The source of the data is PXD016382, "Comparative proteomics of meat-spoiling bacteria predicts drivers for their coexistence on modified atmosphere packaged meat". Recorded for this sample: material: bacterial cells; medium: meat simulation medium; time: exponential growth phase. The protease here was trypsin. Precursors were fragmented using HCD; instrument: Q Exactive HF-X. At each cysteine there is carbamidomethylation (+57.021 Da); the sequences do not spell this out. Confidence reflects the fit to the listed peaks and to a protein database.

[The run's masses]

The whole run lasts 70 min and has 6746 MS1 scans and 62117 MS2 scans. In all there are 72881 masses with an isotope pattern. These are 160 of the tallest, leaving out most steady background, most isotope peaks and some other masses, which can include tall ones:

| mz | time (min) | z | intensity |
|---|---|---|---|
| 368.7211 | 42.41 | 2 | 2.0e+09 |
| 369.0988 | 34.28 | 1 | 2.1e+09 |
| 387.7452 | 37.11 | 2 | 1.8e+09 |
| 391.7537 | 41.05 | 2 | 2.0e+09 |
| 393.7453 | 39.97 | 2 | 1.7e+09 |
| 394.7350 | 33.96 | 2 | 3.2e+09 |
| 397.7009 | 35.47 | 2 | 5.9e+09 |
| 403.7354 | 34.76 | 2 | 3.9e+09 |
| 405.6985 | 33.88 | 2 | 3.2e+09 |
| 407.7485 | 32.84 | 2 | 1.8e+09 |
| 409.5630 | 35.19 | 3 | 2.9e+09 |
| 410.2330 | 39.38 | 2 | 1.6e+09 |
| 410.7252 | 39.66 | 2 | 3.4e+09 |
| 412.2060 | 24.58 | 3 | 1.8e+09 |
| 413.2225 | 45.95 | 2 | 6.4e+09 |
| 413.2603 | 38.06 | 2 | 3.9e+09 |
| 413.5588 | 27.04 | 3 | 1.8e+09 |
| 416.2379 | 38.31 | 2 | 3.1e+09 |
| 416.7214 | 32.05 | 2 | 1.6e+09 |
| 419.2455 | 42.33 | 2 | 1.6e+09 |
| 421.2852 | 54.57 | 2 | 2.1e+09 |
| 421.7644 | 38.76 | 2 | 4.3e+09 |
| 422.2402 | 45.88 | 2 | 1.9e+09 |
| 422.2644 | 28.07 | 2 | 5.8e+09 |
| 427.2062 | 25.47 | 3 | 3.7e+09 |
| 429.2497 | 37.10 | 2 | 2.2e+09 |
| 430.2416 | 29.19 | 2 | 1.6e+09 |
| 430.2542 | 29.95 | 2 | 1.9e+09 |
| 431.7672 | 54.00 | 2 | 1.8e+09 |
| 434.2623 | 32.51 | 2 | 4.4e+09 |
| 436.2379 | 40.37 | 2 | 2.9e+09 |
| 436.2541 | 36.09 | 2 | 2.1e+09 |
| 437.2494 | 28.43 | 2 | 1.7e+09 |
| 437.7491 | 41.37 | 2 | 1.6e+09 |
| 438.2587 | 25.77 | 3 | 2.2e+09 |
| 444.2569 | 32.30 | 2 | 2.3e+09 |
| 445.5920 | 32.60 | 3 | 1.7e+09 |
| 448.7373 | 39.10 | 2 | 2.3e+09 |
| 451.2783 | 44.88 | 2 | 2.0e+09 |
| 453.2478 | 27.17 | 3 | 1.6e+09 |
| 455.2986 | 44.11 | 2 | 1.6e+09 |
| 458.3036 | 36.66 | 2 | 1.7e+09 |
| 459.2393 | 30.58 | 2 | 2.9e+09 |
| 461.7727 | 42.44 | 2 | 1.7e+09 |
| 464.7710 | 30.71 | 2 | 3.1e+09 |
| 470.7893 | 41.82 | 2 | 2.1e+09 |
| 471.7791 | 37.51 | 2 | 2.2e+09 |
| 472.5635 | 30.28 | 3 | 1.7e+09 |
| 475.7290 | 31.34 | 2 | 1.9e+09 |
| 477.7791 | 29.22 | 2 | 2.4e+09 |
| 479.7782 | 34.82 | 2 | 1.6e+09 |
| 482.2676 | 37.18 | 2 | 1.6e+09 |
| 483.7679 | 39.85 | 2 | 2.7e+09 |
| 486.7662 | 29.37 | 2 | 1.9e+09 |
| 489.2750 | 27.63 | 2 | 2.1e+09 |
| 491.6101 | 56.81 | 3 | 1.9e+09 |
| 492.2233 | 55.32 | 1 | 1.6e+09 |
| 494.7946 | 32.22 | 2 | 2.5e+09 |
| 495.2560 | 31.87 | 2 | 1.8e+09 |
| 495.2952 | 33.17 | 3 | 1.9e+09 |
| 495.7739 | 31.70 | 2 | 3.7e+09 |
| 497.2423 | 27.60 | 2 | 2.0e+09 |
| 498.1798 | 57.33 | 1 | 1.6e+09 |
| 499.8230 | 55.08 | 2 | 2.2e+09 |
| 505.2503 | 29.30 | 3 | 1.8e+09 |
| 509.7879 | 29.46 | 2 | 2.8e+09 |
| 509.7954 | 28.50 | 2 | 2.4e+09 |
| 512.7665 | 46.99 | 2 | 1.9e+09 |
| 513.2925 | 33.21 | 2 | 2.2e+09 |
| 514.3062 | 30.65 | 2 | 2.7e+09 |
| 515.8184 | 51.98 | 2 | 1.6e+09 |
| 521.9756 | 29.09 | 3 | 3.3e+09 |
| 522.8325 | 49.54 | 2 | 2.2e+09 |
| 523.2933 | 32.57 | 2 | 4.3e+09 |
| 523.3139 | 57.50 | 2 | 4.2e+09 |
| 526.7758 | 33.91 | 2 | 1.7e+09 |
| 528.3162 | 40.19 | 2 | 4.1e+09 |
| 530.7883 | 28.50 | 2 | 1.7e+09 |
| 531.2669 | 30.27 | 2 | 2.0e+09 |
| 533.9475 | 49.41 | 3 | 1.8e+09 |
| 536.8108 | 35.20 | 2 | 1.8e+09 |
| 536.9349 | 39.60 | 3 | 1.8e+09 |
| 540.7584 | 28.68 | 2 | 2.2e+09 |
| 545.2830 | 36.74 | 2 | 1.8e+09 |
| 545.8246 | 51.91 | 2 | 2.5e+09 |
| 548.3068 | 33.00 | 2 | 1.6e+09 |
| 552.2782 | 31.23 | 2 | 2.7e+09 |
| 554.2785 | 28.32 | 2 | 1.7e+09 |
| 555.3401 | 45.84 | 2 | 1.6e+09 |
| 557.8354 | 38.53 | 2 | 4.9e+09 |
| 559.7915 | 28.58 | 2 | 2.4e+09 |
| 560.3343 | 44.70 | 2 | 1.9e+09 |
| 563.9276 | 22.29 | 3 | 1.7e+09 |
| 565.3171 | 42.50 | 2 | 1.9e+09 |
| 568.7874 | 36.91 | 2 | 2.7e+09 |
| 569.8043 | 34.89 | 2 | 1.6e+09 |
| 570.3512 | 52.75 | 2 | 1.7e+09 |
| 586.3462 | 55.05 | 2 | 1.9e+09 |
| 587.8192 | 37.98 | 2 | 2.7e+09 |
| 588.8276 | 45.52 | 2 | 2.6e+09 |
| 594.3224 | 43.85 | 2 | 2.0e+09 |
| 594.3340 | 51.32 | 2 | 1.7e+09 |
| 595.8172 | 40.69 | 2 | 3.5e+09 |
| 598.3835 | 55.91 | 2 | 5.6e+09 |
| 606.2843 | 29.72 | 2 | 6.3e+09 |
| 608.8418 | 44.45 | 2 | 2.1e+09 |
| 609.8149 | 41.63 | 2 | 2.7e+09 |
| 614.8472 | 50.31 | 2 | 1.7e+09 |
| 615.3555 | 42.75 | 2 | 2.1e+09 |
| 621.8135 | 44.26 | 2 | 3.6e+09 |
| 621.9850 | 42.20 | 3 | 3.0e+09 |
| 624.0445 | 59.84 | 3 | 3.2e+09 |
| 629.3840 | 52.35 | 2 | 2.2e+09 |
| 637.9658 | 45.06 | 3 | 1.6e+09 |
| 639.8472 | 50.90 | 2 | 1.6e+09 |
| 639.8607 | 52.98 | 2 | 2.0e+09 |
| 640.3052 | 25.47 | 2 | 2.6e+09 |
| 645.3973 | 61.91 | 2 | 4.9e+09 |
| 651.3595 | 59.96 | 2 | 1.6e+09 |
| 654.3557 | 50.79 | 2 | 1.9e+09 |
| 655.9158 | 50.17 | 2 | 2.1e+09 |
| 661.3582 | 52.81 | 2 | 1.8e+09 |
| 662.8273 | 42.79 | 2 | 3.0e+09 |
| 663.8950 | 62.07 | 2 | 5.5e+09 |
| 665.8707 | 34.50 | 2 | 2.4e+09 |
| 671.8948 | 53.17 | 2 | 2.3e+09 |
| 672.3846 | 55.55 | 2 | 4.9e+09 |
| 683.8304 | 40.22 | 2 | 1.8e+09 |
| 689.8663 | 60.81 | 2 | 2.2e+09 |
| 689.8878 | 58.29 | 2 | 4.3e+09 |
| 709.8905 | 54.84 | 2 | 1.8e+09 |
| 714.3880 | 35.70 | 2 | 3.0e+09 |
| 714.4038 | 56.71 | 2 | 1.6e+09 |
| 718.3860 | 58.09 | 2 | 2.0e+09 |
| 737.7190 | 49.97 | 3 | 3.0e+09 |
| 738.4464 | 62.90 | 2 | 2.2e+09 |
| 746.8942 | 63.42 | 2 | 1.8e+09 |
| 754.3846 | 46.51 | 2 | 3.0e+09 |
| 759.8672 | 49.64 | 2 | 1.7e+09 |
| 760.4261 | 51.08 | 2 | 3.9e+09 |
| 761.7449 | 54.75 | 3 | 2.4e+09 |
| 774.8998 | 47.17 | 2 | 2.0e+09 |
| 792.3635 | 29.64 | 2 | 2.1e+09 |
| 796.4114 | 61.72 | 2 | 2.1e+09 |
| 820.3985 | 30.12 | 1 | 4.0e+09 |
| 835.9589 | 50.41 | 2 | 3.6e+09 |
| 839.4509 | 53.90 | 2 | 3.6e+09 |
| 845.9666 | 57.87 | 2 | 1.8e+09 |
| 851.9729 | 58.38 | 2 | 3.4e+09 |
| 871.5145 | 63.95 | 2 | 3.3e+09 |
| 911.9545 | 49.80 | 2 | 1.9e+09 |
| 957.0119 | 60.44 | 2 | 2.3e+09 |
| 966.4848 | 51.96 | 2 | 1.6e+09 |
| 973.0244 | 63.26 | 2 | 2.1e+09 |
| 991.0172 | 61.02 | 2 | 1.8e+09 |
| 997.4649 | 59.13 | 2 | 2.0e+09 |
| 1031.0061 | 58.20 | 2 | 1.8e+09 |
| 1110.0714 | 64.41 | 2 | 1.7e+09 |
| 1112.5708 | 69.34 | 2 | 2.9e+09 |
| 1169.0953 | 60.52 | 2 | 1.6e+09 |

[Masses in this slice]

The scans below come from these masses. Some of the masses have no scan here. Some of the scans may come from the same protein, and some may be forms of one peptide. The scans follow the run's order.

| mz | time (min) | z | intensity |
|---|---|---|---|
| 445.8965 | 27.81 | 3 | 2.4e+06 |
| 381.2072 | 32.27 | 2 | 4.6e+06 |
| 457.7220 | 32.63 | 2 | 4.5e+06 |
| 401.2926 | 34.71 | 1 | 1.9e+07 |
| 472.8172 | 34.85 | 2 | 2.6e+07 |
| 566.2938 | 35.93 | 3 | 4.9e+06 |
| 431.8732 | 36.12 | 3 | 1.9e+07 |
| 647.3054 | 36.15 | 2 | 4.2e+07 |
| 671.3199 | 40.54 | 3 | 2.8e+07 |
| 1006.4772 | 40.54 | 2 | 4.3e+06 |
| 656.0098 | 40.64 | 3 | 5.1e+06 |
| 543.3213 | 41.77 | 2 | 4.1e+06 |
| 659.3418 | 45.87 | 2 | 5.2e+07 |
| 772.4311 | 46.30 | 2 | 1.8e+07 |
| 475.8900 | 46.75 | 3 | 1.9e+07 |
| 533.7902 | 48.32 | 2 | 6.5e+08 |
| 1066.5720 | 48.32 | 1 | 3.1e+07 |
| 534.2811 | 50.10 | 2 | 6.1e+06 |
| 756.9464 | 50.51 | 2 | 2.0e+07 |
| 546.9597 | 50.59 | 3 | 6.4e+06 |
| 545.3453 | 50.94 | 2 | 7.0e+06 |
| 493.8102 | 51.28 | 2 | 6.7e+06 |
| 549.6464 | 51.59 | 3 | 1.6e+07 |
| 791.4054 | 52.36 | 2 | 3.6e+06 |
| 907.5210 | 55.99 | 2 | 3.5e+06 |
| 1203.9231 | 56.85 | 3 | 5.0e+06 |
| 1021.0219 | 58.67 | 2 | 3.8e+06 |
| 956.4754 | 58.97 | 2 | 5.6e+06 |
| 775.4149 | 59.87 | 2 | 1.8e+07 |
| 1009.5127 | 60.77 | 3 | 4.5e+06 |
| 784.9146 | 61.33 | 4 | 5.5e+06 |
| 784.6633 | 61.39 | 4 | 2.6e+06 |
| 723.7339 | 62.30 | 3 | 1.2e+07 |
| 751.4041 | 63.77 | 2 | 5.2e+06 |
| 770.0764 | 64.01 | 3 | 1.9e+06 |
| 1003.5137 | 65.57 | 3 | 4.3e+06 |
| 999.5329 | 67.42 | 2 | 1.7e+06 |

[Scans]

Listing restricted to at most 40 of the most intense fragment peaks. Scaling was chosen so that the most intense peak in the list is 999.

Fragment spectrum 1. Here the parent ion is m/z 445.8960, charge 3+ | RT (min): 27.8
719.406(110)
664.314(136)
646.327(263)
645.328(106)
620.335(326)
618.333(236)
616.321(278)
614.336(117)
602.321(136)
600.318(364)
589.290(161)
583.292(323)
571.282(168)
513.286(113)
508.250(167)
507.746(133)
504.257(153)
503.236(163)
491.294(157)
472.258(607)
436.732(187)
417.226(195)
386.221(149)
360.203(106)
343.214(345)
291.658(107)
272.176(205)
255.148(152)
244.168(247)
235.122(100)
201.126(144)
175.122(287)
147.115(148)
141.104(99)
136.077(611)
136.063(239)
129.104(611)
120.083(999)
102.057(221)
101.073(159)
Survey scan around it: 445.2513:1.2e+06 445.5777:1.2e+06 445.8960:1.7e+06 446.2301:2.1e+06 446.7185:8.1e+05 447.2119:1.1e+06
Explained peaks:
mz,ion
120.083,Imm-F
472.258,y4
600.318,y5
343.214,y3
583.292,y5-NH3
175.122,y1
102.057,Imm-E
272.176,y2
571.282,b5-H2O
589.290,b5
101.073,Imm-Q
255.148,y2-NH3
291.658,y5-H2O++
Peptide call: TKEETFQEAPR
Certainty: confident
From: ABC transporter (CKN69_02475, A0A2R8A4S1)

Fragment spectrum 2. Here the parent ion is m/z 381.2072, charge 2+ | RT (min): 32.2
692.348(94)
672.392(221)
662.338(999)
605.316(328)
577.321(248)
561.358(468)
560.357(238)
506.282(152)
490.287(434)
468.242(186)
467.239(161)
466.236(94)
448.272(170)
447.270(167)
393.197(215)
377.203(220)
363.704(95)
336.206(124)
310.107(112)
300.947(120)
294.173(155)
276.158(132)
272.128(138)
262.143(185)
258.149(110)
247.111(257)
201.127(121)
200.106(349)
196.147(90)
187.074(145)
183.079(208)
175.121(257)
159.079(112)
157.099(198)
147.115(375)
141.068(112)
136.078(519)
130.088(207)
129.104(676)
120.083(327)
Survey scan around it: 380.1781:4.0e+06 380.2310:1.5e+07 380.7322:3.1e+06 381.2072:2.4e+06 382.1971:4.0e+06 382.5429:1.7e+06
Explained peaks:
mz,ion
662.338,y6
129.104,a2
490.287,y4
605.316,y5
175.121,y1
377.203,y3
157.099,b2
272.128,b3
Peptide call: VGDIMAR
Certainty: confident
From: Multidrug ABC transporter ATP-binding protein (CKN69_03995, A0A7Z8D089)
Probably mixed in: ADALSMR/2 at m/z 382.20, with b2 187.074, y3 393.197, y4 506.282, y5 577.321, y6 692.348

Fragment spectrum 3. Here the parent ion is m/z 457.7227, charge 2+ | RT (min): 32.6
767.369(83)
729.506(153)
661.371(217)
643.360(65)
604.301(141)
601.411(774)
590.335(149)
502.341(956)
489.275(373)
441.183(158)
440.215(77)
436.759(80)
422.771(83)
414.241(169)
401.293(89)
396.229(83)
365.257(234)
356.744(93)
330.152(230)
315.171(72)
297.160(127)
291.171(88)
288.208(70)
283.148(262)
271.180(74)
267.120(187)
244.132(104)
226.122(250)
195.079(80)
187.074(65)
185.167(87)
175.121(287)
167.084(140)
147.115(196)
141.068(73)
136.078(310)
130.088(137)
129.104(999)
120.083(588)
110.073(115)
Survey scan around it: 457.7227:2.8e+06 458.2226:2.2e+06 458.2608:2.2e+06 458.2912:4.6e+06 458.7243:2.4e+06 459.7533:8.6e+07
Explained peaks:
mz,ion
129.104,y1-H2O
120.083,Imm-F
489.275,y5
136.078,Imm-Y
283.148,a2
147.115,y1
604.301,y6
130.088,y1-NH3
291.171,y3
767.369,y7
Peptide call: FYDPTSGK
Certainty: confident
From: Multidrug ABC transporter ATP-binding protein (CKN69_03995, A0A7Z8D089)
Probably mixed in: ADKVTILR/2 at m/z 458.29, with y1 175.121, b2 187.074, y2 288.208, b3 315.171, y3 401.293, b4 414.241, y4 502.341, y5 601.411, y6 729.506

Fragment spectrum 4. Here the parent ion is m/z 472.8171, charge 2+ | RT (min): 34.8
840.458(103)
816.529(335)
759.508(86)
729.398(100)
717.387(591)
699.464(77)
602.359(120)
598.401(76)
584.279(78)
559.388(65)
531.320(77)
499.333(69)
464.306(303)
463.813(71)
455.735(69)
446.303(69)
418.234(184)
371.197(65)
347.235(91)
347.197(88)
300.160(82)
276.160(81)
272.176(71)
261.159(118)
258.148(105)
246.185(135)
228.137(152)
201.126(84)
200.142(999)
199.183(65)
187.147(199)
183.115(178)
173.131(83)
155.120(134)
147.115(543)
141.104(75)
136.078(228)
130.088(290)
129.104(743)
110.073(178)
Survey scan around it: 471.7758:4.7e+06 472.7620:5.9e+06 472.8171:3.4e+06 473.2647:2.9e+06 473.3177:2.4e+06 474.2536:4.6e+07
Explained peaks:
mz,ion
129.104,y1-H2O
147.115,y1
816.529,y8
464.306,parent-NH3++
130.088,y1-NH3
246.185,y2
258.148,GSL internal
347.235,y3
759.508,y7
598.401,b6
463.813,parent-H2O++
499.333,b5
446.303,y4
559.388,y5
Peptide call: KGSLIVTVK
Certainty: confident
From: Peptidase M42 (CKN69_08090, A0A2R7ZZD8)
Probably mixed in: NIDAIAAEK/2 at m/z 472.76, with b2 228.137, y2 276.160, y3 347.197, y4 418.234, y5 531.320, y6 602.359, y7 717.387

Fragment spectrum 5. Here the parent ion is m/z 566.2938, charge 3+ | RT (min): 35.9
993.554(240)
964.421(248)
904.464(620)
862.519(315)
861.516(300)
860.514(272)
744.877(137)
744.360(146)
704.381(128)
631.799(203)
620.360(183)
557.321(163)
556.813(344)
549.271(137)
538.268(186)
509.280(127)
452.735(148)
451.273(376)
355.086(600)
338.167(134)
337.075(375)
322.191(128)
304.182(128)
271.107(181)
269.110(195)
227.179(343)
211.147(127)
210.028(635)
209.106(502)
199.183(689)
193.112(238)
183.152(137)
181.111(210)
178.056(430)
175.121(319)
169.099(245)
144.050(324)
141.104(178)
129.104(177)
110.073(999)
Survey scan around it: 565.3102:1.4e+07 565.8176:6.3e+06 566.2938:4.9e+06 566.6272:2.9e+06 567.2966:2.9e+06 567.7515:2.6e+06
Explained peaks:
mz,ion
110.073,Imm-H
209.106,b2
175.121,y1
964.421,y8
181.111,a2
631.799,y12++
538.268,y4
620.360,b7
338.167,y5++
322.191,b3
304.182,b3-H2O
Peptide call: HALIGAGIDSSHAYER
Certainty: confident
From: Peptidase M42 (CKN69_08090, A0A2R7ZZD8)

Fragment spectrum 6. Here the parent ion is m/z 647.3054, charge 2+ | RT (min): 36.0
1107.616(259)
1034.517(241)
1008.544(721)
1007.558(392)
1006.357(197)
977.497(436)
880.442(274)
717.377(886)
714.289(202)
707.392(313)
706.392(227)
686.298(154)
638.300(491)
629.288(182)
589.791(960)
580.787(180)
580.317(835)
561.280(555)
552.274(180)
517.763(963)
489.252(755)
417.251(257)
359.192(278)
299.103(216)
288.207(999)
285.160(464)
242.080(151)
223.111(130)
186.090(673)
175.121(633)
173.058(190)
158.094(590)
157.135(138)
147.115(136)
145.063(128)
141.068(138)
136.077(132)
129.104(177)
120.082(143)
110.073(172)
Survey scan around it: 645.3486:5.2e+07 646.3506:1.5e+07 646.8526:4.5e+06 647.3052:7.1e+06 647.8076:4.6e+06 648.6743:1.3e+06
Explained peaks:
mz,ion
288.207,y2
517.763,y8++
589.791,y10++
717.377,y5
580.317,y4
489.252,y7++
175.121,y1
158.094,y1-NH3
561.280,y9++
638.300,parent-H2O++
977.497,y7
359.192,y5++
880.442,y6
417.251,y3
1034.517,y8
299.103,b4-H2O
714.289,b7
173.058,b2
580.787,y10-H2O++
552.274,y9-H2O++
110.073,Imm-H
686.298,a7
242.080,b3-H2O
136.077,Imm-Y
145.063,a2
Peptide call: DGSGPYHYELR
Certainty: confident
From: Peptidase M42 (CKN69_08090, A0A2R7ZZD8)

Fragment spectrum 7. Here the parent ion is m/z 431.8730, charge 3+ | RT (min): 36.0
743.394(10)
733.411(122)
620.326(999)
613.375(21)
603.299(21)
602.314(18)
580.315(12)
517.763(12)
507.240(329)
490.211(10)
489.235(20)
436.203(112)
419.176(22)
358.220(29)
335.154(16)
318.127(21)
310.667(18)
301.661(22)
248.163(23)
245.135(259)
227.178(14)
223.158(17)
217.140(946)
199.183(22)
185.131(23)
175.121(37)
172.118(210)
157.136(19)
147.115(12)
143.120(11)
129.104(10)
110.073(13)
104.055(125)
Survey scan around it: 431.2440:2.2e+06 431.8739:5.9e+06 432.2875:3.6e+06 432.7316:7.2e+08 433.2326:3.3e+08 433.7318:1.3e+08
Same neutral mass as scan 6, in a different charge state and at about the same time. The peaks in common include scan 6's y1, y4 and y8++.
Explained peaks:
mz,ion
175.121,y1
110.073,Imm-H
517.763,y8++
580.315,y4
Peptide call: DGSGPYHYELR
Certainty: probable
From: Peptidase M42 (CKN69_08090, A0A2R7ZZD8)

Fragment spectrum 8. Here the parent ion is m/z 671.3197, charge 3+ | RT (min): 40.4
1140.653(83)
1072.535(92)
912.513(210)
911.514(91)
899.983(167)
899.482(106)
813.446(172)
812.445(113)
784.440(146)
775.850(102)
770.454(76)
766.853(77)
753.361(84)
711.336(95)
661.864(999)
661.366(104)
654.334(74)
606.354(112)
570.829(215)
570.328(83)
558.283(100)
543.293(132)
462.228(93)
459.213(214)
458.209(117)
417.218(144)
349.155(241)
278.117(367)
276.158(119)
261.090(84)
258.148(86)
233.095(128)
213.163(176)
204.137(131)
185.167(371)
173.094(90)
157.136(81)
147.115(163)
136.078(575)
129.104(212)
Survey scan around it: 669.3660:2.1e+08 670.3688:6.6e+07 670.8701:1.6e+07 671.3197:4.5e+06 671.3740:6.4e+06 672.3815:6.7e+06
Explained peaks:
mz,ion
136.078,Imm-Y
278.117,b2
349.155,b3
129.104,y1-H2O
147.115,y1
784.440,y7
543.293,y5
204.137,y2
775.850,y13++
711.336,y12++
1072.535,y9
261.090,b2-NH3
766.853,y13-H2O++
654.334,y6-NH3
Peptide call: YNAIEGEYCQIQTTHGK
Certainty: confident
From: Peptidase M42 (CKN69_08090, A0A2R7ZZD8)

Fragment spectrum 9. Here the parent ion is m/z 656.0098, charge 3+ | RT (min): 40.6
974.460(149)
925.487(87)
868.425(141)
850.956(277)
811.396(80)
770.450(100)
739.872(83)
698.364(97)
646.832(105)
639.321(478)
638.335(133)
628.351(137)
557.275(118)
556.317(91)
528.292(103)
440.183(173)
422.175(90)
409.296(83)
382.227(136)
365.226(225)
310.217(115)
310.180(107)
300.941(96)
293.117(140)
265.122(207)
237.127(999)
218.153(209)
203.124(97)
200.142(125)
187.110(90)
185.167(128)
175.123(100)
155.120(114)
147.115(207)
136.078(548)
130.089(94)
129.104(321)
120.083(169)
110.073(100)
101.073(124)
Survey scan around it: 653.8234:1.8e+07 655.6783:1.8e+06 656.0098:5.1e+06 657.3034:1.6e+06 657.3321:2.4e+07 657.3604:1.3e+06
Explained peaks:
mz,ion
237.127,a2
136.078,Imm-Y
850.956,y15++
147.115,y1
265.122,b2
628.351,y5-NH3
310.180,y2
528.292,y4-H2O
110.073,Imm-H
130.089,y1-NH3
Peptide call: TYSGTILMHQTSVHVYK at M+1
Certainty: unlikely
From: Peptidase M42 (CKN69_08090, A0A2R7ZZD8), if the peptide is right

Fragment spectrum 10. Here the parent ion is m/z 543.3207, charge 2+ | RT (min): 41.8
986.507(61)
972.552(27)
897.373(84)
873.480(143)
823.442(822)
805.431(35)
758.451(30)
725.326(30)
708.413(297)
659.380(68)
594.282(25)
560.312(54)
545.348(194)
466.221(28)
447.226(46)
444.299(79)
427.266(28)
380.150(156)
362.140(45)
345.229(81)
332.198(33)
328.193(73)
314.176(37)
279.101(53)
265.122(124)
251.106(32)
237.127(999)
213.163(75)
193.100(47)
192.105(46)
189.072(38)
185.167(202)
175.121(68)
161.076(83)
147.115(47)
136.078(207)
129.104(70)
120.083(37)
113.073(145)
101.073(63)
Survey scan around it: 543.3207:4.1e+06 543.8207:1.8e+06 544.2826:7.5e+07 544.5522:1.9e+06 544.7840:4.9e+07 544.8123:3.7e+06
Explained peaks:
mz,ion
185.167,a2
873.480,y8
213.163,b2
328.193,b3
129.104,y1-H2O
659.380,y6
101.073,Imm-Q
560.312,y5
147.115,y1
447.226,y4
332.198,y3
758.451,y7
427.266,b4
972.552,y9
Peptide call: IVDVVIDQGK
Certainty: confident
From: Multidrug ABC transporter ATP-binding protein (CKN69_03995, A0A7Z8D089)
Probably mixed in: TYDYTVGIR/2 at m/z 544.28, with y1 175.121, b2 265.122, y3 345.229, b3 380.150, y4 444.299, y5 545.348, y6 708.413, y7 823.442, y8 986.507

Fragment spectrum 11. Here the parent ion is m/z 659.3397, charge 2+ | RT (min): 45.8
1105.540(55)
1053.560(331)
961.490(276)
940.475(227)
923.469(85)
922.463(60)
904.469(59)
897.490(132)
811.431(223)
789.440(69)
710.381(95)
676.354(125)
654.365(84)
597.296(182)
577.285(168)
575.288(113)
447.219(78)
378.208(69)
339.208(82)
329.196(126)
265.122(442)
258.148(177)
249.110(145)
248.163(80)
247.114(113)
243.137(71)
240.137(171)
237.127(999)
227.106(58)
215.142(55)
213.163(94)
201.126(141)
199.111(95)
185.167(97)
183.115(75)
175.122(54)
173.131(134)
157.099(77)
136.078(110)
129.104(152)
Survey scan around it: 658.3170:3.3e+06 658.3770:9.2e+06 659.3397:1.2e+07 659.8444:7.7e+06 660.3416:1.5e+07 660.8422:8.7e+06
Explained peaks:
mz,ion
237.127,a2
265.122,b2
1053.560,y9
940.475,y8
811.431,y7
597.296,y5
129.104,y1-H2O
247.114,b2-H2O
136.078,Imm-Y
710.381,y6
923.469,b8-H2O
248.163,y2
243.137,LE internal
378.208,b3
922.463,y8-H2O
215.142,TL internal
Peptide call: TYLETLGYETK
Certainty: confident
From: Peptidase M42 (CKN69_08090, A0A2R7ZZD8)
Probably mixed in: GVTVGDLVTM[+15.9949]PGR/2 at m/z 659.35, with b2 157.099, y1 175.122, b3 258.148, y3 329.196, y5 577.285, y6 676.354, y7 789.440, y8 904.469, y9 961.490

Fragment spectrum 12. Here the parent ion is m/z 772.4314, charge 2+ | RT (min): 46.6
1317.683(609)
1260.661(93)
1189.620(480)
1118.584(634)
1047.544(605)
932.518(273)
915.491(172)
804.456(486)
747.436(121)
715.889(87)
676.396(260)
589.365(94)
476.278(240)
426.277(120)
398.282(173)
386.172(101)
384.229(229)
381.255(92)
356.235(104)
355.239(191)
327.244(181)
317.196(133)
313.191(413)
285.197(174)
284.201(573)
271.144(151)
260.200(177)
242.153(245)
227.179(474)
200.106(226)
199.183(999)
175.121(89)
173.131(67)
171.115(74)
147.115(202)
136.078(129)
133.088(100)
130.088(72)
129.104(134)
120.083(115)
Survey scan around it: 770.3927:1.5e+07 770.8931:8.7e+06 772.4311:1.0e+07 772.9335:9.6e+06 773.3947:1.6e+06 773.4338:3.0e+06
Explained peaks:
mz,ion
199.183,a2
1118.584,y11
1317.683,y14
1047.544,y10
284.201,b3
804.456,y8
1189.620,y12
227.179,b2
313.191,LGAA internal
932.518,y9
676.396,y6
242.153,LGA internal
476.278,y4
200.106,GAA internal
147.115,y1
355.239,b4
327.244,a4
260.200,y2
398.282,a5
915.491,y9-NH3
271.144,GAAA internal
129.104,y1-H2O
747.436,y7
426.277,b5
386.172,AADQ internal
589.365,y5
1260.661,y13
715.889,y15++
171.115,LG internal
130.088,y1-NH3
Peptide call: ILGAAADQGASLSEIK
Certainty: confident
From: DhaKLM operon coactivator DhaQ (CKN69_02455, A0A4R9CMS6)

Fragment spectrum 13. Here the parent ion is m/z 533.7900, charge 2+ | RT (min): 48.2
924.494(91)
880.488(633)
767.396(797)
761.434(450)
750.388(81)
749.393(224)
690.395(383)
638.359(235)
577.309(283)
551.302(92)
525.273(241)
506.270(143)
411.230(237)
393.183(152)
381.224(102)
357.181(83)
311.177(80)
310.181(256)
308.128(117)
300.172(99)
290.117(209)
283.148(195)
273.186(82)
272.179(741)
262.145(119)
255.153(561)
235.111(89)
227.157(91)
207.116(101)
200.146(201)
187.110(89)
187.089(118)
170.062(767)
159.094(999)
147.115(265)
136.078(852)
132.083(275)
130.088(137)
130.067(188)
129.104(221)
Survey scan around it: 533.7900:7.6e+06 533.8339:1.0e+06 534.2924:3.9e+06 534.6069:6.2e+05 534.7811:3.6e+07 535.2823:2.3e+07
Explained peaks:
mz,ion
159.094,Imm-W
136.078,Imm-Y
767.396,y6
272.179,a2
880.488,y7
147.115,y1
310.181,y2
525.273,parent-NH3++
411.230,y3
638.359,y5
749.393,y6-H2O
129.104,y1-H2O
130.088,y1-NH3
300.172,b2
357.181,LEN internal
Peptide call: WLENLTYK
Certainty: confident
From: DhaKLM operon coactivator DhaQ (CKN69_02455, A0A4R9CMS6)
Probably mixed in: GSYALALMDK/2 at m/z 534.78, with y2 262.145, b3 308.128, y3 393.183, y4 506.270, y5 577.309, y6 690.395, y7 761.434, y8 924.494

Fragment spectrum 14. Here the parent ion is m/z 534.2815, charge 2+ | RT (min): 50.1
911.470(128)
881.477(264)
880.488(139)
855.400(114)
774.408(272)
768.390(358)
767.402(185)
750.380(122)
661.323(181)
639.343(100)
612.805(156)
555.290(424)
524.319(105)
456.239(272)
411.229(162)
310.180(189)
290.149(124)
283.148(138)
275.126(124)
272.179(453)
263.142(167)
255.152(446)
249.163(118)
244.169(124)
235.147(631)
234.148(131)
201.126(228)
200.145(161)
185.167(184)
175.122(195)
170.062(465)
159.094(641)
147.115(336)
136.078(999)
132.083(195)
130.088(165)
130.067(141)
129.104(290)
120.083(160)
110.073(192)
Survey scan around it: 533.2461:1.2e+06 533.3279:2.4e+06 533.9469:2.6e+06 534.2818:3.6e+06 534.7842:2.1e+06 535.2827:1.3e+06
Against scan 13, the neutral mass is about 0.98 Da heavier. The peaks in common include scan 13's y1, y2 and y3. Moved by the same mass: scan 13's y5 to 639.343, y6 to 768.390, y7 to 881.477.
Explained peaks:
mz,ion
136.078,Imm-Y
159.094,Imm-W
272.179,a2
768.390,y6
147.115,y1
129.104,y1-H2O
881.477,y7
310.180,y2
130.088,y1-NH3
411.229,y3
750.380,y6-H2O
524.319,y4
639.343,y5
Peptide call: WLEN[+0.9840]LTYK
Certainty: confident
From: DhaKLM operon coactivator DhaQ (CKN69_02455, A0A4R9CMS6)

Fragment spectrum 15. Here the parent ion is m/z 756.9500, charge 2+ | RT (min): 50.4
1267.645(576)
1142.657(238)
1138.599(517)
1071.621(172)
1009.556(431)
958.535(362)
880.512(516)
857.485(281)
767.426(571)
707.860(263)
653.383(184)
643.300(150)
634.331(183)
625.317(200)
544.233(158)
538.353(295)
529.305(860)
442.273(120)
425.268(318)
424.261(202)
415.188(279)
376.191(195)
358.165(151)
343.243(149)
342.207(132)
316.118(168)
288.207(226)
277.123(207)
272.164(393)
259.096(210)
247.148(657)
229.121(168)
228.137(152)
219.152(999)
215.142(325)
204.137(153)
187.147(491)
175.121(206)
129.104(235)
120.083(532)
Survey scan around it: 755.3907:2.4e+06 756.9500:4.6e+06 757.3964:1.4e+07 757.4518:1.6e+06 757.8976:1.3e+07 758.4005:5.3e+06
Explained peaks:
mz,ion
529.305,y5
187.147,a2
272.164,b3
958.535,y10
215.142,b2
857.485,y9
1142.657,y12
129.104,y1-H2O
424.261,b5-H2O
1071.621,y11
204.137,y2
228.137,GVA internal
442.273,b5
Peptide call: TIGVALTGATVPEVGK
Certainty: confident
From: DhaKLM operon coactivator DhaQ (CKN69_02455, A0A4R9CMS6)

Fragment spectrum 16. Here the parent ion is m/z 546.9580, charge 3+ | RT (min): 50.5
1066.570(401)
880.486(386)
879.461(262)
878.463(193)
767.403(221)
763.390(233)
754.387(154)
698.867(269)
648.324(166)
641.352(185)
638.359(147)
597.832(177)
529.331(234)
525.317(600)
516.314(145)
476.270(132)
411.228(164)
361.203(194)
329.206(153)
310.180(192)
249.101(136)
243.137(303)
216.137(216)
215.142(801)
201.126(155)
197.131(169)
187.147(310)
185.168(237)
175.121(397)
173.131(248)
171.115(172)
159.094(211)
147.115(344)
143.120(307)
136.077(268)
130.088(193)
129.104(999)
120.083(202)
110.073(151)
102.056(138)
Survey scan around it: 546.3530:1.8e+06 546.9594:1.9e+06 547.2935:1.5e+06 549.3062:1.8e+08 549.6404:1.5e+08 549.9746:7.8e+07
Compared with scan 13, this peptide measures about 572.29 Da heavier. The peaks in common include that scan's y1, y2, y3, y5, y6 and y7.
Explained peaks:
mz,ion
129.104,y1-H2O
215.142,a2
1066.570,y8
880.486,y7
147.115,y1
243.137,b2
698.867,y11++
136.077,Imm-Y
763.390,y12++
767.403,y6
216.137,SK internal
159.094,Imm-W
130.088,y1-NH3
310.180,y2
641.352,y10++
597.832,y9++
411.228,y3
754.387,y12-H2O++
638.359,y5
102.056,Imm-E
Peptide call: LEDSKWLENLTYK
Certainty: confident
From: DhaKLM operon coactivator DhaQ (CKN69_02455, A0A4R9CMS6)

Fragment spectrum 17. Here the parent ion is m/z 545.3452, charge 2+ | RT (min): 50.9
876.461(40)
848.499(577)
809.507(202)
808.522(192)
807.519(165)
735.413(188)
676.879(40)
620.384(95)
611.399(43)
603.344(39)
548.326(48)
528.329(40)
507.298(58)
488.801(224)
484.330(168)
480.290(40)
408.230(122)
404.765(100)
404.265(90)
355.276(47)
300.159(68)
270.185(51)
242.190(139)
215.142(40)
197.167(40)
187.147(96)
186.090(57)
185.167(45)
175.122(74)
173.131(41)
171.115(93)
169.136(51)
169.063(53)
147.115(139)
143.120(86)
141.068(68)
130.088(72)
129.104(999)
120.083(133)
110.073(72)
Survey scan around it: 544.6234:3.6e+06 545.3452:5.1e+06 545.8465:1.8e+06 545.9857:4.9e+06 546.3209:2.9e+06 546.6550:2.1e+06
Explained peaks:
mz,ion
129.104,y1-H2O
848.499,y8
488.801,y9++
735.413,y7
147.115,y1
242.190,b2
120.083,Imm-F
408.230,y4
620.384,y6
130.088,y1-NH3
507.298,y5
270.185,LVG internal
355.276,b3
480.290,y9-NH3++
Peptide call: LKLDLVGGFK
Certainty: confident
From: Peptidase M42 (CKN69_08090, A0A2R7ZZD8)

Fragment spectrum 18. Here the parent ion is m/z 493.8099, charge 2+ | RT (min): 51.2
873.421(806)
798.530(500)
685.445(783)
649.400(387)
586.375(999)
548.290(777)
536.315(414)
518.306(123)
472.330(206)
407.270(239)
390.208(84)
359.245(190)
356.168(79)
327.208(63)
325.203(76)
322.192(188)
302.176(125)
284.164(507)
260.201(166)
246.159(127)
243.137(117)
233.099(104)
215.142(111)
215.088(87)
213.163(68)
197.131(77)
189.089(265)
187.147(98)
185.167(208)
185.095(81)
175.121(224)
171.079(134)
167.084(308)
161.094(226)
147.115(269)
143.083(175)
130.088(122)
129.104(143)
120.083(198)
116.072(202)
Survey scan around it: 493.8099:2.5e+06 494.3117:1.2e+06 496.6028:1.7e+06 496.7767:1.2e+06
Explained peaks:
mz,ion
586.375,y5
685.445,y6
284.164,b3-H2O
798.530,y7
189.089,b2
161.094,a2
175.121,y1
185.167,LV-CO internal
472.330,y4
359.245,y3
171.079,b2-H2O
246.159,y2
302.176,b3
215.142,TL internal
187.147,TL-CO internal
197.131,TL-H2O internal
213.163,LV internal
327.208,LVN internal
Peptide call: STLVNLIAR
Certainty: confident
From: Multidrug ABC transporter ATP-binding protein (CKN69_03995, A0A7Z8D089)

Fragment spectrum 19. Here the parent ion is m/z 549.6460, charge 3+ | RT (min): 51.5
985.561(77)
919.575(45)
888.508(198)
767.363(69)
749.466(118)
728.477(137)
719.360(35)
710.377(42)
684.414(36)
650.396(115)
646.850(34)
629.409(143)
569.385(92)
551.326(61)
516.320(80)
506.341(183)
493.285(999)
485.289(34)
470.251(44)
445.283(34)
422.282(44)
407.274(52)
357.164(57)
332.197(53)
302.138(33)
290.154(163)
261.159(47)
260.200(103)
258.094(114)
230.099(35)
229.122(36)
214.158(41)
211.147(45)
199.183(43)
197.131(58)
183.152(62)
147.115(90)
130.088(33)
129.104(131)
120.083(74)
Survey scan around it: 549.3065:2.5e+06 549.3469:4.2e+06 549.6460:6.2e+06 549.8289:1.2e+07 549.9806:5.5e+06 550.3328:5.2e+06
Explained peaks:
mz,ion
129.104,y1-H2O
749.466,y6
650.396,y5
147.115,y1
120.083,Imm-F
767.363,b7-H2O
551.326,y4
919.575,y8
422.282,y3
214.158,a2
646.850,y11++
130.088,y1-NH3
Peptide call: QLLDEEGIVVEFKK
Certainty: confident
From: DhaKLM operon coactivator DhaQ (CKN69_02455, A0A4R9CMS6)
Probably mixed in: IPCVLAIAGGK/2 at m/z 549.83, with b2 211.147, y3 261.159, y4 332.197, y5 445.283, b4 470.251, y6 516.320, y7 629.409, y8 728.477, y9 888.508, y10 985.561

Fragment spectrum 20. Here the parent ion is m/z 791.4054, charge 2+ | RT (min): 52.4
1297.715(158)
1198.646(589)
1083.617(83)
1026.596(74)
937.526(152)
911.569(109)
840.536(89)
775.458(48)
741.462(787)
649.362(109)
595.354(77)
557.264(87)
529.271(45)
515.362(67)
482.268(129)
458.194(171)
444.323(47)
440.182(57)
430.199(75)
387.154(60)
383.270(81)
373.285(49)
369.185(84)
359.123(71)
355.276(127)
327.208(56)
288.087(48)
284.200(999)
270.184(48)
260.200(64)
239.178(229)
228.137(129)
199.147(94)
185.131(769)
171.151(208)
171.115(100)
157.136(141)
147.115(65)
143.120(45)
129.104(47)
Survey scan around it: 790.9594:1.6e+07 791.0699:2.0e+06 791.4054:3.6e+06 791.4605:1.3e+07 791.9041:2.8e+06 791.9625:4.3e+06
Explained peaks:
mz,ion
937.526,y7
Peptide call: MANEAQPIFYEIR
Certainty: possible
From: Multidrug ABC transporter ATP-binding protein (CKN69_03995, A0A7Z8D089), if the peptide is right

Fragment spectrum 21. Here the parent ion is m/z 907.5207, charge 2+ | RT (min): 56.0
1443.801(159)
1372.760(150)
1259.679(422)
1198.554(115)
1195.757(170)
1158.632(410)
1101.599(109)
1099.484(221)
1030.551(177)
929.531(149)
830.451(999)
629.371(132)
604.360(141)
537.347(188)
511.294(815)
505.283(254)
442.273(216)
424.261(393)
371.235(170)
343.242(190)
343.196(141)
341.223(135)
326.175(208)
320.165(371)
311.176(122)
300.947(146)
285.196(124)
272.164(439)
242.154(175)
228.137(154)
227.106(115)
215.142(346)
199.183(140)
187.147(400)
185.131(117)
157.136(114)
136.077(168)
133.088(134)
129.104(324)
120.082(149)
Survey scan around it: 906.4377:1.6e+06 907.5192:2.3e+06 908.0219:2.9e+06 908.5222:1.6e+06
Against scan 15, this peptide measures about 301.14 Da heavier. The peaks in common include that scan's b2, b3 and b5. Moved by the same mass: that scan's y2 to 505.283 (y5 here), y5 to 830.451 (y8 here), y9 to 1158.632 (y12 here), y10 to 1259.679 (y13 here), y11 to 1372.760 (y14 here).
Explained peaks:
mz,ion
830.451,y8
511.294,PEVGK internal
272.164,b3
1259.679,y13
1158.632,y12
187.147,a2
424.261,b5-H2O
320.165,y3
215.142,b2
505.283,y5
442.273,b5
326.175,VPE internal
537.347,b6-H2O
371.235,b4
1443.801,y15
228.137,GVA internal
1372.760,y14
120.082,Imm-F
341.223,IGVA internal
285.196,VGK internal
185.131,AL internal
227.106,PE internal
157.136,AL-CO internal
1101.599,y11
Peptide call: TIGVALTGATVPEVGKPGF
Certainty: confident
From: DhaKLM operon coactivator DhaQ (CKN69_02455, A0A4R9CMS6)

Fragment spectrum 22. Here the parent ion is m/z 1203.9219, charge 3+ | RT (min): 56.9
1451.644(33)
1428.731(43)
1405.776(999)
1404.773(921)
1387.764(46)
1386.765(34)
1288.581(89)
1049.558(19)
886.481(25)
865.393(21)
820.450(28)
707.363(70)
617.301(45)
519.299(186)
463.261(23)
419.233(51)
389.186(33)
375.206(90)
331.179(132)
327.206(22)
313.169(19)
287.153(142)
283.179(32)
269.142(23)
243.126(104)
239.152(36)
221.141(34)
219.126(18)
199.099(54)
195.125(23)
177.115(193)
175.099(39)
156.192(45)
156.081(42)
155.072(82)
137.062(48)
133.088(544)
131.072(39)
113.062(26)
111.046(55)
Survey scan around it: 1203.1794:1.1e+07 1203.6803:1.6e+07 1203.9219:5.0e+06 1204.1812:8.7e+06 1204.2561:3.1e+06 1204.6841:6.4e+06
Explained peaks:
mz,ion
177.115,b3-NH3++
1288.581,y12
1428.731,b12
239.152,b2-H2O
1451.644,y13
865.393,y9
Peptide call: KQLTELCEANQIPYQLDIYPYYGSDASAAMR at M+1
Certainty: unlikely
From: Peptidase M42 (CKN69_08090, A0A2R7ZZD8), if the peptide is right

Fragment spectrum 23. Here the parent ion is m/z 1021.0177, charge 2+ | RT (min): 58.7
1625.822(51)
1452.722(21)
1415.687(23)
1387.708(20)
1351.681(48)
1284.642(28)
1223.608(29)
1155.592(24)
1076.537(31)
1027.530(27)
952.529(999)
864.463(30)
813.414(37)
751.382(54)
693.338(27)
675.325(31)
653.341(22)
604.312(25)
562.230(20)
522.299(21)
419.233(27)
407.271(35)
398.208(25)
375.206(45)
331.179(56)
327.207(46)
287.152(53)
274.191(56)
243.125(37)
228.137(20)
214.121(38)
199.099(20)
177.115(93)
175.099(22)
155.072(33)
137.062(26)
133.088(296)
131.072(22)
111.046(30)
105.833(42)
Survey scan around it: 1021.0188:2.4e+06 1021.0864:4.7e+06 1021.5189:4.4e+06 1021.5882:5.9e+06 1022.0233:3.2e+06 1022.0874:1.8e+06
Explained peaks:
mz,ion
274.191,y2
751.382,y6
1625.822,y13
813.414,y13++
864.463,y7
1284.642,y10
1027.530,y8
398.208,b5-H2O
604.312,y5
1155.592,y9
1415.687,y11
228.137,b3
Peptide call: GLGSTPLMEQYIFTNDVR
Certainty: confident
From: DhaKLM operon coactivator DhaQ (CKN69_02455, A0A4R9CMS6)

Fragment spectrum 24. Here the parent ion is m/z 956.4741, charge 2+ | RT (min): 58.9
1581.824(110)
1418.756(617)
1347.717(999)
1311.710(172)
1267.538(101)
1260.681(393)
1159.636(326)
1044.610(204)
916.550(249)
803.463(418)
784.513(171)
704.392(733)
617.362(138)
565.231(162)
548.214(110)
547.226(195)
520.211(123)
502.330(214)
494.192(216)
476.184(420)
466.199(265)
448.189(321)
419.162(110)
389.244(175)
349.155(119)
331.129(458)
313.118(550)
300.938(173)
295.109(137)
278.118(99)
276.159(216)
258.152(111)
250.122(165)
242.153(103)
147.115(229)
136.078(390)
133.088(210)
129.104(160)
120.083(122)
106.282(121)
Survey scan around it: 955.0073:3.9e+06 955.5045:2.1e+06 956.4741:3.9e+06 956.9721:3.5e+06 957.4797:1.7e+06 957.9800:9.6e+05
Explained peaks:
mz,ion
1347.717,y12
704.392,y6
1418.756,y13
313.118,b3-H2O
331.129,b3
476.184,b4-H2O
803.463,y7
1260.681,y11
136.078,Imm-Y
1159.636,y10
466.199,a4
916.550,y8
147.115,y1
276.159,y2
494.192,b4
502.330,y4
1044.610,y9
547.226,b5-H2O
389.244,y3
250.122,NY-CO internal
565.231,b5
129.104,y1-H2O
617.362,y5
349.155,NYA internal
1581.824,y14
242.153,QL internal
278.118,NY internal
Peptide call: ESNYASTDQLVSDLLEK
Certainty: confident
From: N-acetyltransferase domain-containing protein (CKN69_12025, A0A7Z8CX81)

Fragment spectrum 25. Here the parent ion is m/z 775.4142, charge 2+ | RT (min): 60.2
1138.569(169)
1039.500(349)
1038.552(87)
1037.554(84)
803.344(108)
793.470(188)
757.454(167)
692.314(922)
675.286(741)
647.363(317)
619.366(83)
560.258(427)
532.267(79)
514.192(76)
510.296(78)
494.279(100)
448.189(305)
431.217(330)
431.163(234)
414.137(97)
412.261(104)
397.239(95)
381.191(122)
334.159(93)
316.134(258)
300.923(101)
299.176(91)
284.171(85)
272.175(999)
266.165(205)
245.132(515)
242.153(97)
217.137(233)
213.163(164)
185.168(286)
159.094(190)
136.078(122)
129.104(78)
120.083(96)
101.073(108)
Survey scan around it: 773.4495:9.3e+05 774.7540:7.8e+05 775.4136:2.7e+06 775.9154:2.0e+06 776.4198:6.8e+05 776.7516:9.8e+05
Explained peaks:
mz,ion
272.175,y2
1039.500,y9
1138.569,y10
412.261,b4
120.083,Imm-F
Peptide call: LGIQVGDFVSFDPR
Certainty: possible
From: Peptidase M42 (CKN69_08090, A0A2R7ZZD8), if the peptide is right

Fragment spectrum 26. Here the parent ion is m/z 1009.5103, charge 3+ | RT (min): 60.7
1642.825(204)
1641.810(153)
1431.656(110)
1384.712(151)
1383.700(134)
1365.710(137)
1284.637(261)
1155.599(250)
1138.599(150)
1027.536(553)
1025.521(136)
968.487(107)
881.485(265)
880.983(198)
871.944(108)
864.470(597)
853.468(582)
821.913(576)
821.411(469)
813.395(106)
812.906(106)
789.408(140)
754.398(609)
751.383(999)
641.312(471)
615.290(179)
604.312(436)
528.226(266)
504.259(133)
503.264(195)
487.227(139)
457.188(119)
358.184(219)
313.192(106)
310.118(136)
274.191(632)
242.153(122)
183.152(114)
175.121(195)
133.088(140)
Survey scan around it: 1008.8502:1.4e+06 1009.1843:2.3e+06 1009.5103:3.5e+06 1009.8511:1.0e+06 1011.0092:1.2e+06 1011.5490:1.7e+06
Explained peaks:
mz,ion
751.383,y6
274.191,y2
754.398,b7
864.470,y7
853.468,b8
821.913,y13++ 13C
1027.536,y8
641.312,b6
821.411,y13++
604.312,y5
528.226,b5
1284.637,y10
1155.599,y9
358.184,PLM[+15.9949] internal
1642.825,y13 13C
175.121,y1
503.264,y4
615.290,PLM[+15.9949]EQ internal
1641.810,y13
1384.712,b14 13C
1138.599,b11
789.408,y13-CH4SO++
487.227,PLM[+15.9949]E internal
1365.710,b14-H2O
1025.521,b10
310.118,b3
1383.700,b14
504.259,b10-H2O++
457.188,b4
871.944,y14++
968.487,b9
812.906,y13-NH3++
Peptide call: GDHFALLVN[+0.9840]GLGSTPLM[+15.9949]EQYIFTNDVR at M+2
Certainty: probable
From: DhaKLM operon coactivator DhaQ (CKN69_02455, A0A4R9CMS6)

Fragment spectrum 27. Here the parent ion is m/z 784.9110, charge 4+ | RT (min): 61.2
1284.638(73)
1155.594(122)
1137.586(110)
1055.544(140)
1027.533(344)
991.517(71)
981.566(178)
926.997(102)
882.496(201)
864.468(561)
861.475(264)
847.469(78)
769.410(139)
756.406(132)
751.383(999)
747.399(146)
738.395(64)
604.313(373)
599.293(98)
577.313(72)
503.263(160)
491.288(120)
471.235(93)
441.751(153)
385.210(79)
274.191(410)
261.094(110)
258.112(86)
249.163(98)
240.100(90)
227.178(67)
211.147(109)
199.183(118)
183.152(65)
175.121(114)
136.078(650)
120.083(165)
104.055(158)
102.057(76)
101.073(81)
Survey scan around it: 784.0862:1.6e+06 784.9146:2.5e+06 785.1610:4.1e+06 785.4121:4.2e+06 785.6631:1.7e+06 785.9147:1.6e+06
Compared with scan 23, this peptide measures about 1095.59 Da heavier. The peaks in common include scan 23's y2, y5, y6, y7, y8, y9 and y10.
Explained peaks:
mz,ion
751.383,y6
136.078,Imm-Y
864.468,y7
274.191,y2
604.313,y5
1027.533,y8
861.475,b17++
882.496,b8
981.566,b9
120.083,Imm-F
503.263,y4
104.055,Imm-M
441.751,b8++
747.399,b15-H2O++
1055.544,b20++
769.410,b7
756.406,b15++
1155.594,y9
491.288,b9++
199.183,LL-CO internal
175.121,y1
1137.586,y9-H2O
261.094,ME internal
211.147,PL internal
926.997,b18++
599.293,PLMEQ internal
471.235,PLME internal
240.100,EQ-H2O internal
258.112,EQ internal
101.073,Imm-Q
385.210,b7++
102.057,Imm-E
1284.638,y10
577.313,b11++
991.517,b19++
227.178,LL internal
183.152,PL-CO internal
Peptide call: KGDHFALLVN[+0.9840]GLGSTPLMEQYIFTNDVR
Certainty: probable
From: DhaKLM operon coactivator DhaQ (CKN69_02455, A0A4R9CMS6)

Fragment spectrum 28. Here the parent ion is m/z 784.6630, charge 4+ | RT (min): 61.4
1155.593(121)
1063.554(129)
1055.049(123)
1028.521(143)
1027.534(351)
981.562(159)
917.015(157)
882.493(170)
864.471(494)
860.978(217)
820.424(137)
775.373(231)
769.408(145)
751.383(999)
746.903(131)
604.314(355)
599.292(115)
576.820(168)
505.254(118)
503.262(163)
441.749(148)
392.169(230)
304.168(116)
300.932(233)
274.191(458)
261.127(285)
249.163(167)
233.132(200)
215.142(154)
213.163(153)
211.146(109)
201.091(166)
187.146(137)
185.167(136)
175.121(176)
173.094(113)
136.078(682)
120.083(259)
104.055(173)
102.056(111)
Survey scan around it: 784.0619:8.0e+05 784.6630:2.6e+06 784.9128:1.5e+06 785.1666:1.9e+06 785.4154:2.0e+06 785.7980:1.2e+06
Against scan 27, this peptide measures about 0.99 Da lighter. Recurring here: that scan's y1, y2, y4, y5, y6, y7, y8 and y9. Shifted by that mass, divided by the ion's charge: scan 27's b11++ to 576.820, b17++ to 860.978, b20++ to 1055.049.
Explained peaks:
mz,ion
751.383,y6
136.078,Imm-Y
864.471,y7
274.191,y2
604.314,y5
1027.534,y8
120.083,Imm-F
860.978,b17++
175.121,y1
104.055,Imm-M
882.493,b8
576.820,b11++
503.262,y4
981.562,b9
213.163,LV internal
441.749,b8++
769.408,b7
185.167,LV-CO internal
746.903,b15-H2O++
1055.049,b20++
1155.593,y9
599.292,PLMEQ internal
102.056,Imm-E
211.146,PL internal
Peptide call: KGDHFALLVNGLGSTPLMEQYIFTNDVR
Certainty: probable
From: DhaKLM operon coactivator DhaQ (CKN69_02455, A0A4R9CMS6)

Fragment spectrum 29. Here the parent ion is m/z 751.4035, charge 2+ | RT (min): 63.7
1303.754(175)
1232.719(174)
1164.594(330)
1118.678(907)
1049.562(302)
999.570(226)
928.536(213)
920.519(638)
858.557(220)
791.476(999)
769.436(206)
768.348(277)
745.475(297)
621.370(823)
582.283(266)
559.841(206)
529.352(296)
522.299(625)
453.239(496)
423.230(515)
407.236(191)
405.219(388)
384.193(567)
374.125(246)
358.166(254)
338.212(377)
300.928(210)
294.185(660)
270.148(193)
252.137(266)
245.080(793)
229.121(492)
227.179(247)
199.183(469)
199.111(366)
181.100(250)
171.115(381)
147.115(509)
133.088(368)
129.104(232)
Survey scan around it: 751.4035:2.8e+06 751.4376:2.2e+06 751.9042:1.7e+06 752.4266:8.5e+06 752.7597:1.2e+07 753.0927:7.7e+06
Explained peaks:
mz,ion
791.476,y7
621.370,y5
245.080,DE internal
294.185,y2
920.519,y8
522.299,y4
423.230,y3
147.115,y1
453.239,b4
229.121,LD internal
199.183,LL-CO internal
405.219,y3-H2O
171.115,GI internal
338.212,b3
1164.594,y10
1049.562,y9
768.348,b7
582.283,b5
358.166,LDE internal
227.179,LL internal
374.125,DEE internal
129.104,y1-H2O
Peptide call: [-17.0265]-QLLDEEGIVVEFK
Certainty: confident
From: DhaKLM operon coactivator DhaQ (CKN69_02455, A0A4R9CMS6)

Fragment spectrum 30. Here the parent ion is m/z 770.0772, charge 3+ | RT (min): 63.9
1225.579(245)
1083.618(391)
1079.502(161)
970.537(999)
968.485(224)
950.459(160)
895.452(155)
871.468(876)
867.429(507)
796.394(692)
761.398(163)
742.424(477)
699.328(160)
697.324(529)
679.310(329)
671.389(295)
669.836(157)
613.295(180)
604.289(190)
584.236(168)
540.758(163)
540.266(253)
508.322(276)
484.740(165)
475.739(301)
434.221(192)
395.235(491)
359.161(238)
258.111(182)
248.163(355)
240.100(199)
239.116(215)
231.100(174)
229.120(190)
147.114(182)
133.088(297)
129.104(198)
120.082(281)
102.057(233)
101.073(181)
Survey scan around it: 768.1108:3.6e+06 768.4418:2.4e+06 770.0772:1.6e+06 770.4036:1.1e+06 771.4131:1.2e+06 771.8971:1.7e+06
Explained peaks:
mz,ion
970.537,y8
871.468,y7
796.394,b7
697.324,b6
867.429,b8
395.235,y3
742.424,y6
1083.618,y9
248.163,y2
679.310,b6-H2O
475.739,b9-H2O++
671.389,y5
120.082,Imm-F
508.322,y4
540.266,b10-H2O++
1225.579,b11
359.161,TEQ internal
102.057,Imm-E
968.485,b9
239.116,b2
240.100,b4-H2O++
129.104,y1-H2O
434.221,b8++
229.120,VE internal
604.289,b11-H2O++
258.111,EQ internal
147.114,y1
101.073,Imm-Q
613.295,b11++
231.100,TE internal
584.236,b5
484.740,b9++
1079.502,b10-H2O
950.459,b9-H2O
669.836,b12++
Peptide call: THEESIVATEQLVEAYLFTK
Certainty: probable
From: Peptidase M42 (CKN69_08090, A0A2R7ZZD8)

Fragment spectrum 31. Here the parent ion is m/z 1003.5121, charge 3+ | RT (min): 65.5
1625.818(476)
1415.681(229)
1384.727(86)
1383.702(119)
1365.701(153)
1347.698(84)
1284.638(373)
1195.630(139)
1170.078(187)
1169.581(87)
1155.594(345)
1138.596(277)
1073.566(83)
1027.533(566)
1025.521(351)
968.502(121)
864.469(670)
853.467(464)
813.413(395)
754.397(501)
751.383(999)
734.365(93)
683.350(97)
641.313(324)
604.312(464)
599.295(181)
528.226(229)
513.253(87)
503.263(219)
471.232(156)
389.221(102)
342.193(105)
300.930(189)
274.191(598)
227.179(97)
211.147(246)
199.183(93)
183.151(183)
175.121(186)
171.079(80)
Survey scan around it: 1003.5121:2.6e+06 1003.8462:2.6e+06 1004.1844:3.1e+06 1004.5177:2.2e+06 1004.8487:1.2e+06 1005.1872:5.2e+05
Relative to scan 27, the neutral mass is about 128.10 Da lighter. The peaks in common include scan 27's y2, y4, y5, y6, y7, y8, y9 and y10. Moved by the same mass: that scan's b7 to 641.313 (b6 here), b8 to 754.397 (b7 here), b9 to 853.467 (b8 here).
Explained peaks:
mz,ion
751.383,y6
864.469,y7
274.191,y2
1027.533,y8
754.397,b7
1625.818,y13
604.312,y5
853.467,b8
813.413,y13++
1284.638,y10
1025.521,b10
1155.594,y9
641.313,b6
1138.596,b11
211.147,PL internal
528.226,b5
1415.681,y11
503.263,y4
175.121,y1
183.151,PL-CO internal
599.295,PLMEQ internal
471.232,PLME internal
1365.701,b14-H2O
1195.630,b12
968.502,b9
1383.702,b14
389.221,y3
227.179,LL internal
683.350,b14-H2O++
199.183,LL-CO internal
Peptide call: GDHFALLVN[+0.9840]GLGSTPLMEQYIFTNDVR
Certainty: confident
From: DhaKLM operon coactivator DhaQ (CKN69_02455, A0A4R9CMS6)

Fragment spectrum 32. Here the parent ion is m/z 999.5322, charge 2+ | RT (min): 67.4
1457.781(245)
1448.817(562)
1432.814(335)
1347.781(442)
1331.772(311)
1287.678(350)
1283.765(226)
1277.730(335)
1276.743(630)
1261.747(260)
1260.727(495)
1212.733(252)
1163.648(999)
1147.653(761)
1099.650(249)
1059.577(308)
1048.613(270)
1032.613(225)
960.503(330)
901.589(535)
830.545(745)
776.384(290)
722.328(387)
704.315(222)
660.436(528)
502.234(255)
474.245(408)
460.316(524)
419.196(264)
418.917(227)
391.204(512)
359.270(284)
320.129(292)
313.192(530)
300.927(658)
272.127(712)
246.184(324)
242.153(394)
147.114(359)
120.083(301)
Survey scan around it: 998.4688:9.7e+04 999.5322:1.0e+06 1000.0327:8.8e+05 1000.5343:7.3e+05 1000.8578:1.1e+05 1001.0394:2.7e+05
Explained peaks:
mz,ion
1163.648,y11
830.545,y8
272.127,b3
1276.743,y12
1448.817,y14
901.589,y9
660.436,y6
460.316,y4
391.204,a4
1347.781,y13
242.153,AGL internal
722.328,b7
147.114,y1
246.184,y2
120.083,Imm-F
320.129,GDF internal
359.270,y3
1048.613,y10
419.196,b4
1212.733,y12-CH4SO
1099.650,y11-CH4SO
1283.765,y13-CH4SO
704.315,b7-H2O
Peptide call: VGDFMTAIDM[+15.9949]AGLSLTLVK
Certainty: confident
From: DhaKLM operon coactivator DhaQ (CKN69_02455, A0A4R9CMS6)

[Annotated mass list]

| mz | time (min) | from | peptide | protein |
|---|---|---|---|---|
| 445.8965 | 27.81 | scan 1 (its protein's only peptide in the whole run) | TKEETFQEAPR | ABC transporter (A0A2R8A4S1) (rests on one peptide) |
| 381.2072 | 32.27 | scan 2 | VGDIMAR | Multidrug ABC transporter ATP-binding protein (A0A7Z8D089) |
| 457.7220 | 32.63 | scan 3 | FYDPTSGK | Multidrug ABC transporter ATP-binding protein (A0A7Z8D089) |
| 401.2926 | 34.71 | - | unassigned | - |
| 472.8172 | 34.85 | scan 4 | KGSLIVTVK | Peptidase M42 (A0A2R7ZZD8) |
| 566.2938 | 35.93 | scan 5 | HALIGAGIDSSHAYER | Peptidase M42 (A0A2R7ZZD8) |
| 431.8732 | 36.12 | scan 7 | DGSGPYHYELR | Peptidase M42 (A0A2R7ZZD8) |
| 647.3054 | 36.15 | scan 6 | DGSGPYHYELR | Peptidase M42 (A0A2R7ZZD8) |
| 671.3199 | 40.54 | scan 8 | YNAIEGEYCQIQTTHGK | Peptidase M42 (A0A2R7ZZD8) |
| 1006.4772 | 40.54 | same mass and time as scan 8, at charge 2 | YNAIEGEYCQIQTTHGK | Peptidase M42 (A0A2R7ZZD8) |
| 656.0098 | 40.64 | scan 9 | TYSGTILMHQTSVHVYK at M+1 (only a guess) | Peptidase M42 (A0A2R7ZZD8), if the peptide is right |
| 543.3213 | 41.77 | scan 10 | IVDVVIDQGK | Multidrug ABC transporter ATP-binding protein (A0A7Z8D089) |
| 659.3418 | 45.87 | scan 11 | TYLETLGYETK | Peptidase M42 (A0A2R7ZZD8) |
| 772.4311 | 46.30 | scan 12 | ILGAAADQGASLSEIK | DhaKLM operon coactivator DhaQ (A0A4R9CMS6) |
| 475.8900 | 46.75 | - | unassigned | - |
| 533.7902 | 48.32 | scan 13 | WLENLTYK | DhaKLM operon coactivator DhaQ (A0A4R9CMS6) |
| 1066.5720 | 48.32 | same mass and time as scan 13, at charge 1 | WLENLTYK | DhaKLM operon coactivator DhaQ (A0A4R9CMS6) |
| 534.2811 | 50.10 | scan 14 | WLEN[+0.9840]LTYK | DhaKLM operon coactivator DhaQ (A0A4R9CMS6) |
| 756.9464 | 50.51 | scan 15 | TIGVALTGATVPEVGK | DhaKLM operon coactivator DhaQ (A0A4R9CMS6) |
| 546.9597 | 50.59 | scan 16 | LEDSKWLENLTYK | DhaKLM operon coactivator DhaQ (A0A4R9CMS6) |
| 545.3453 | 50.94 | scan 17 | LKLDLVGGFK | Peptidase M42 (A0A2R7ZZD8) |
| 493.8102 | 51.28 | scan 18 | STLVNLIAR | Multidrug ABC transporter ATP-binding protein (A0A7Z8D089) |
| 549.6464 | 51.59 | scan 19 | QLLDEEGIVVEFKK | DhaKLM operon coactivator DhaQ (A0A4R9CMS6) |
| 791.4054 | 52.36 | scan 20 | MANEAQPIFYEIR (uncertain) | Multidrug ABC transporter ATP-binding protein (A0A7Z8D089), if the peptide is right |
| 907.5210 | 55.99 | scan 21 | TIGVALTGATVPEVGKPGF | DhaKLM operon coactivator DhaQ (A0A4R9CMS6) |
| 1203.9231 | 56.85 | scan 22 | KQLTELCEANQIPYQLDIYPYYGSDASAAMR at M+1 (only a guess) | Peptidase M42 (A0A2R7ZZD8), if the peptide is right |
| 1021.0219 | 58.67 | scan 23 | GLGSTPLMEQYIFTNDVR | DhaKLM operon coactivator DhaQ (A0A4R9CMS6) |
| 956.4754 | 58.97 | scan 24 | ESNYASTDQLVSDLLEK | N-acetyltransferase domain-containing protein (A0A7Z8CX81) |
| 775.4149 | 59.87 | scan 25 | LGIQVGDFVSFDPR (uncertain) | Peptidase M42 (A0A2R7ZZD8), if the peptide is right |
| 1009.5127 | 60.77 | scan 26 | GDHFALLVN[+0.9840]GLGSTPLM[+15.9949]EQYIFTNDVR at M+2 | DhaKLM operon coactivator DhaQ (A0A4R9CMS6) |
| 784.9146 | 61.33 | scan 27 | KGDHFALLVN[+0.9840]GLGSTPLMEQYIFTNDVR | DhaKLM operon coactivator DhaQ (A0A4R9CMS6) |
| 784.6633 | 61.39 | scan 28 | KGDHFALLVNGLGSTPLMEQYIFTNDVR | DhaKLM operon coactivator DhaQ (A0A4R9CMS6) |
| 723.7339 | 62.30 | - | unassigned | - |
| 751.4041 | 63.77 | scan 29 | [-17.0265]-QLLDEEGIVVEFK | DhaKLM operon coactivator DhaQ (A0A4R9CMS6) |
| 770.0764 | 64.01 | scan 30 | THEESIVATEQLVEAYLFTK | Peptidase M42 (A0A2R7ZZD8) |
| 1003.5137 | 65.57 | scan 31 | GDHFALLVN[+0.9840]GLGSTPLMEQYIFTNDVR | DhaKLM operon coactivator DhaQ (A0A4R9CMS6) |
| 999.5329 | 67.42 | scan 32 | VGDFMTAIDM[+15.9949]AGLSLTLVK | DhaKLM operon coactivator DhaQ (A0A4R9CMS6) |

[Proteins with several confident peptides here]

- Scans 2, 3, 10 and 18: 4 peptides of Multidrug ABC transporter ATP-binding protein (CKN69_03995, A0A7Z8D089). These scans cover residues 42-51, 112-118 and 376-392 of its 586 residues. Scan 20 may belong here too.
- Scans 4, 5, 6, 7, 8, 11, 17 and 30: 7 peptides of Peptidase M42 (CKN69_08090, A0A2R7ZZD8). These scans cover residues 31-41, 45-53, 83-109, 259-269 and 307-342 of its 344 residues. Scans 9, 22 and 25 may belong here too.
- Scans 12, 13, 14, 15, 16, 19, 21, 23, 26, 27, 28, 29, 31 and 32: 11 peptides of DhaKLM operon coactivator DhaQ (CKN69_02455, A0A4R9CMS6). These scans cover residues 159-174, 186-204 and 250-323 of its 329 residues.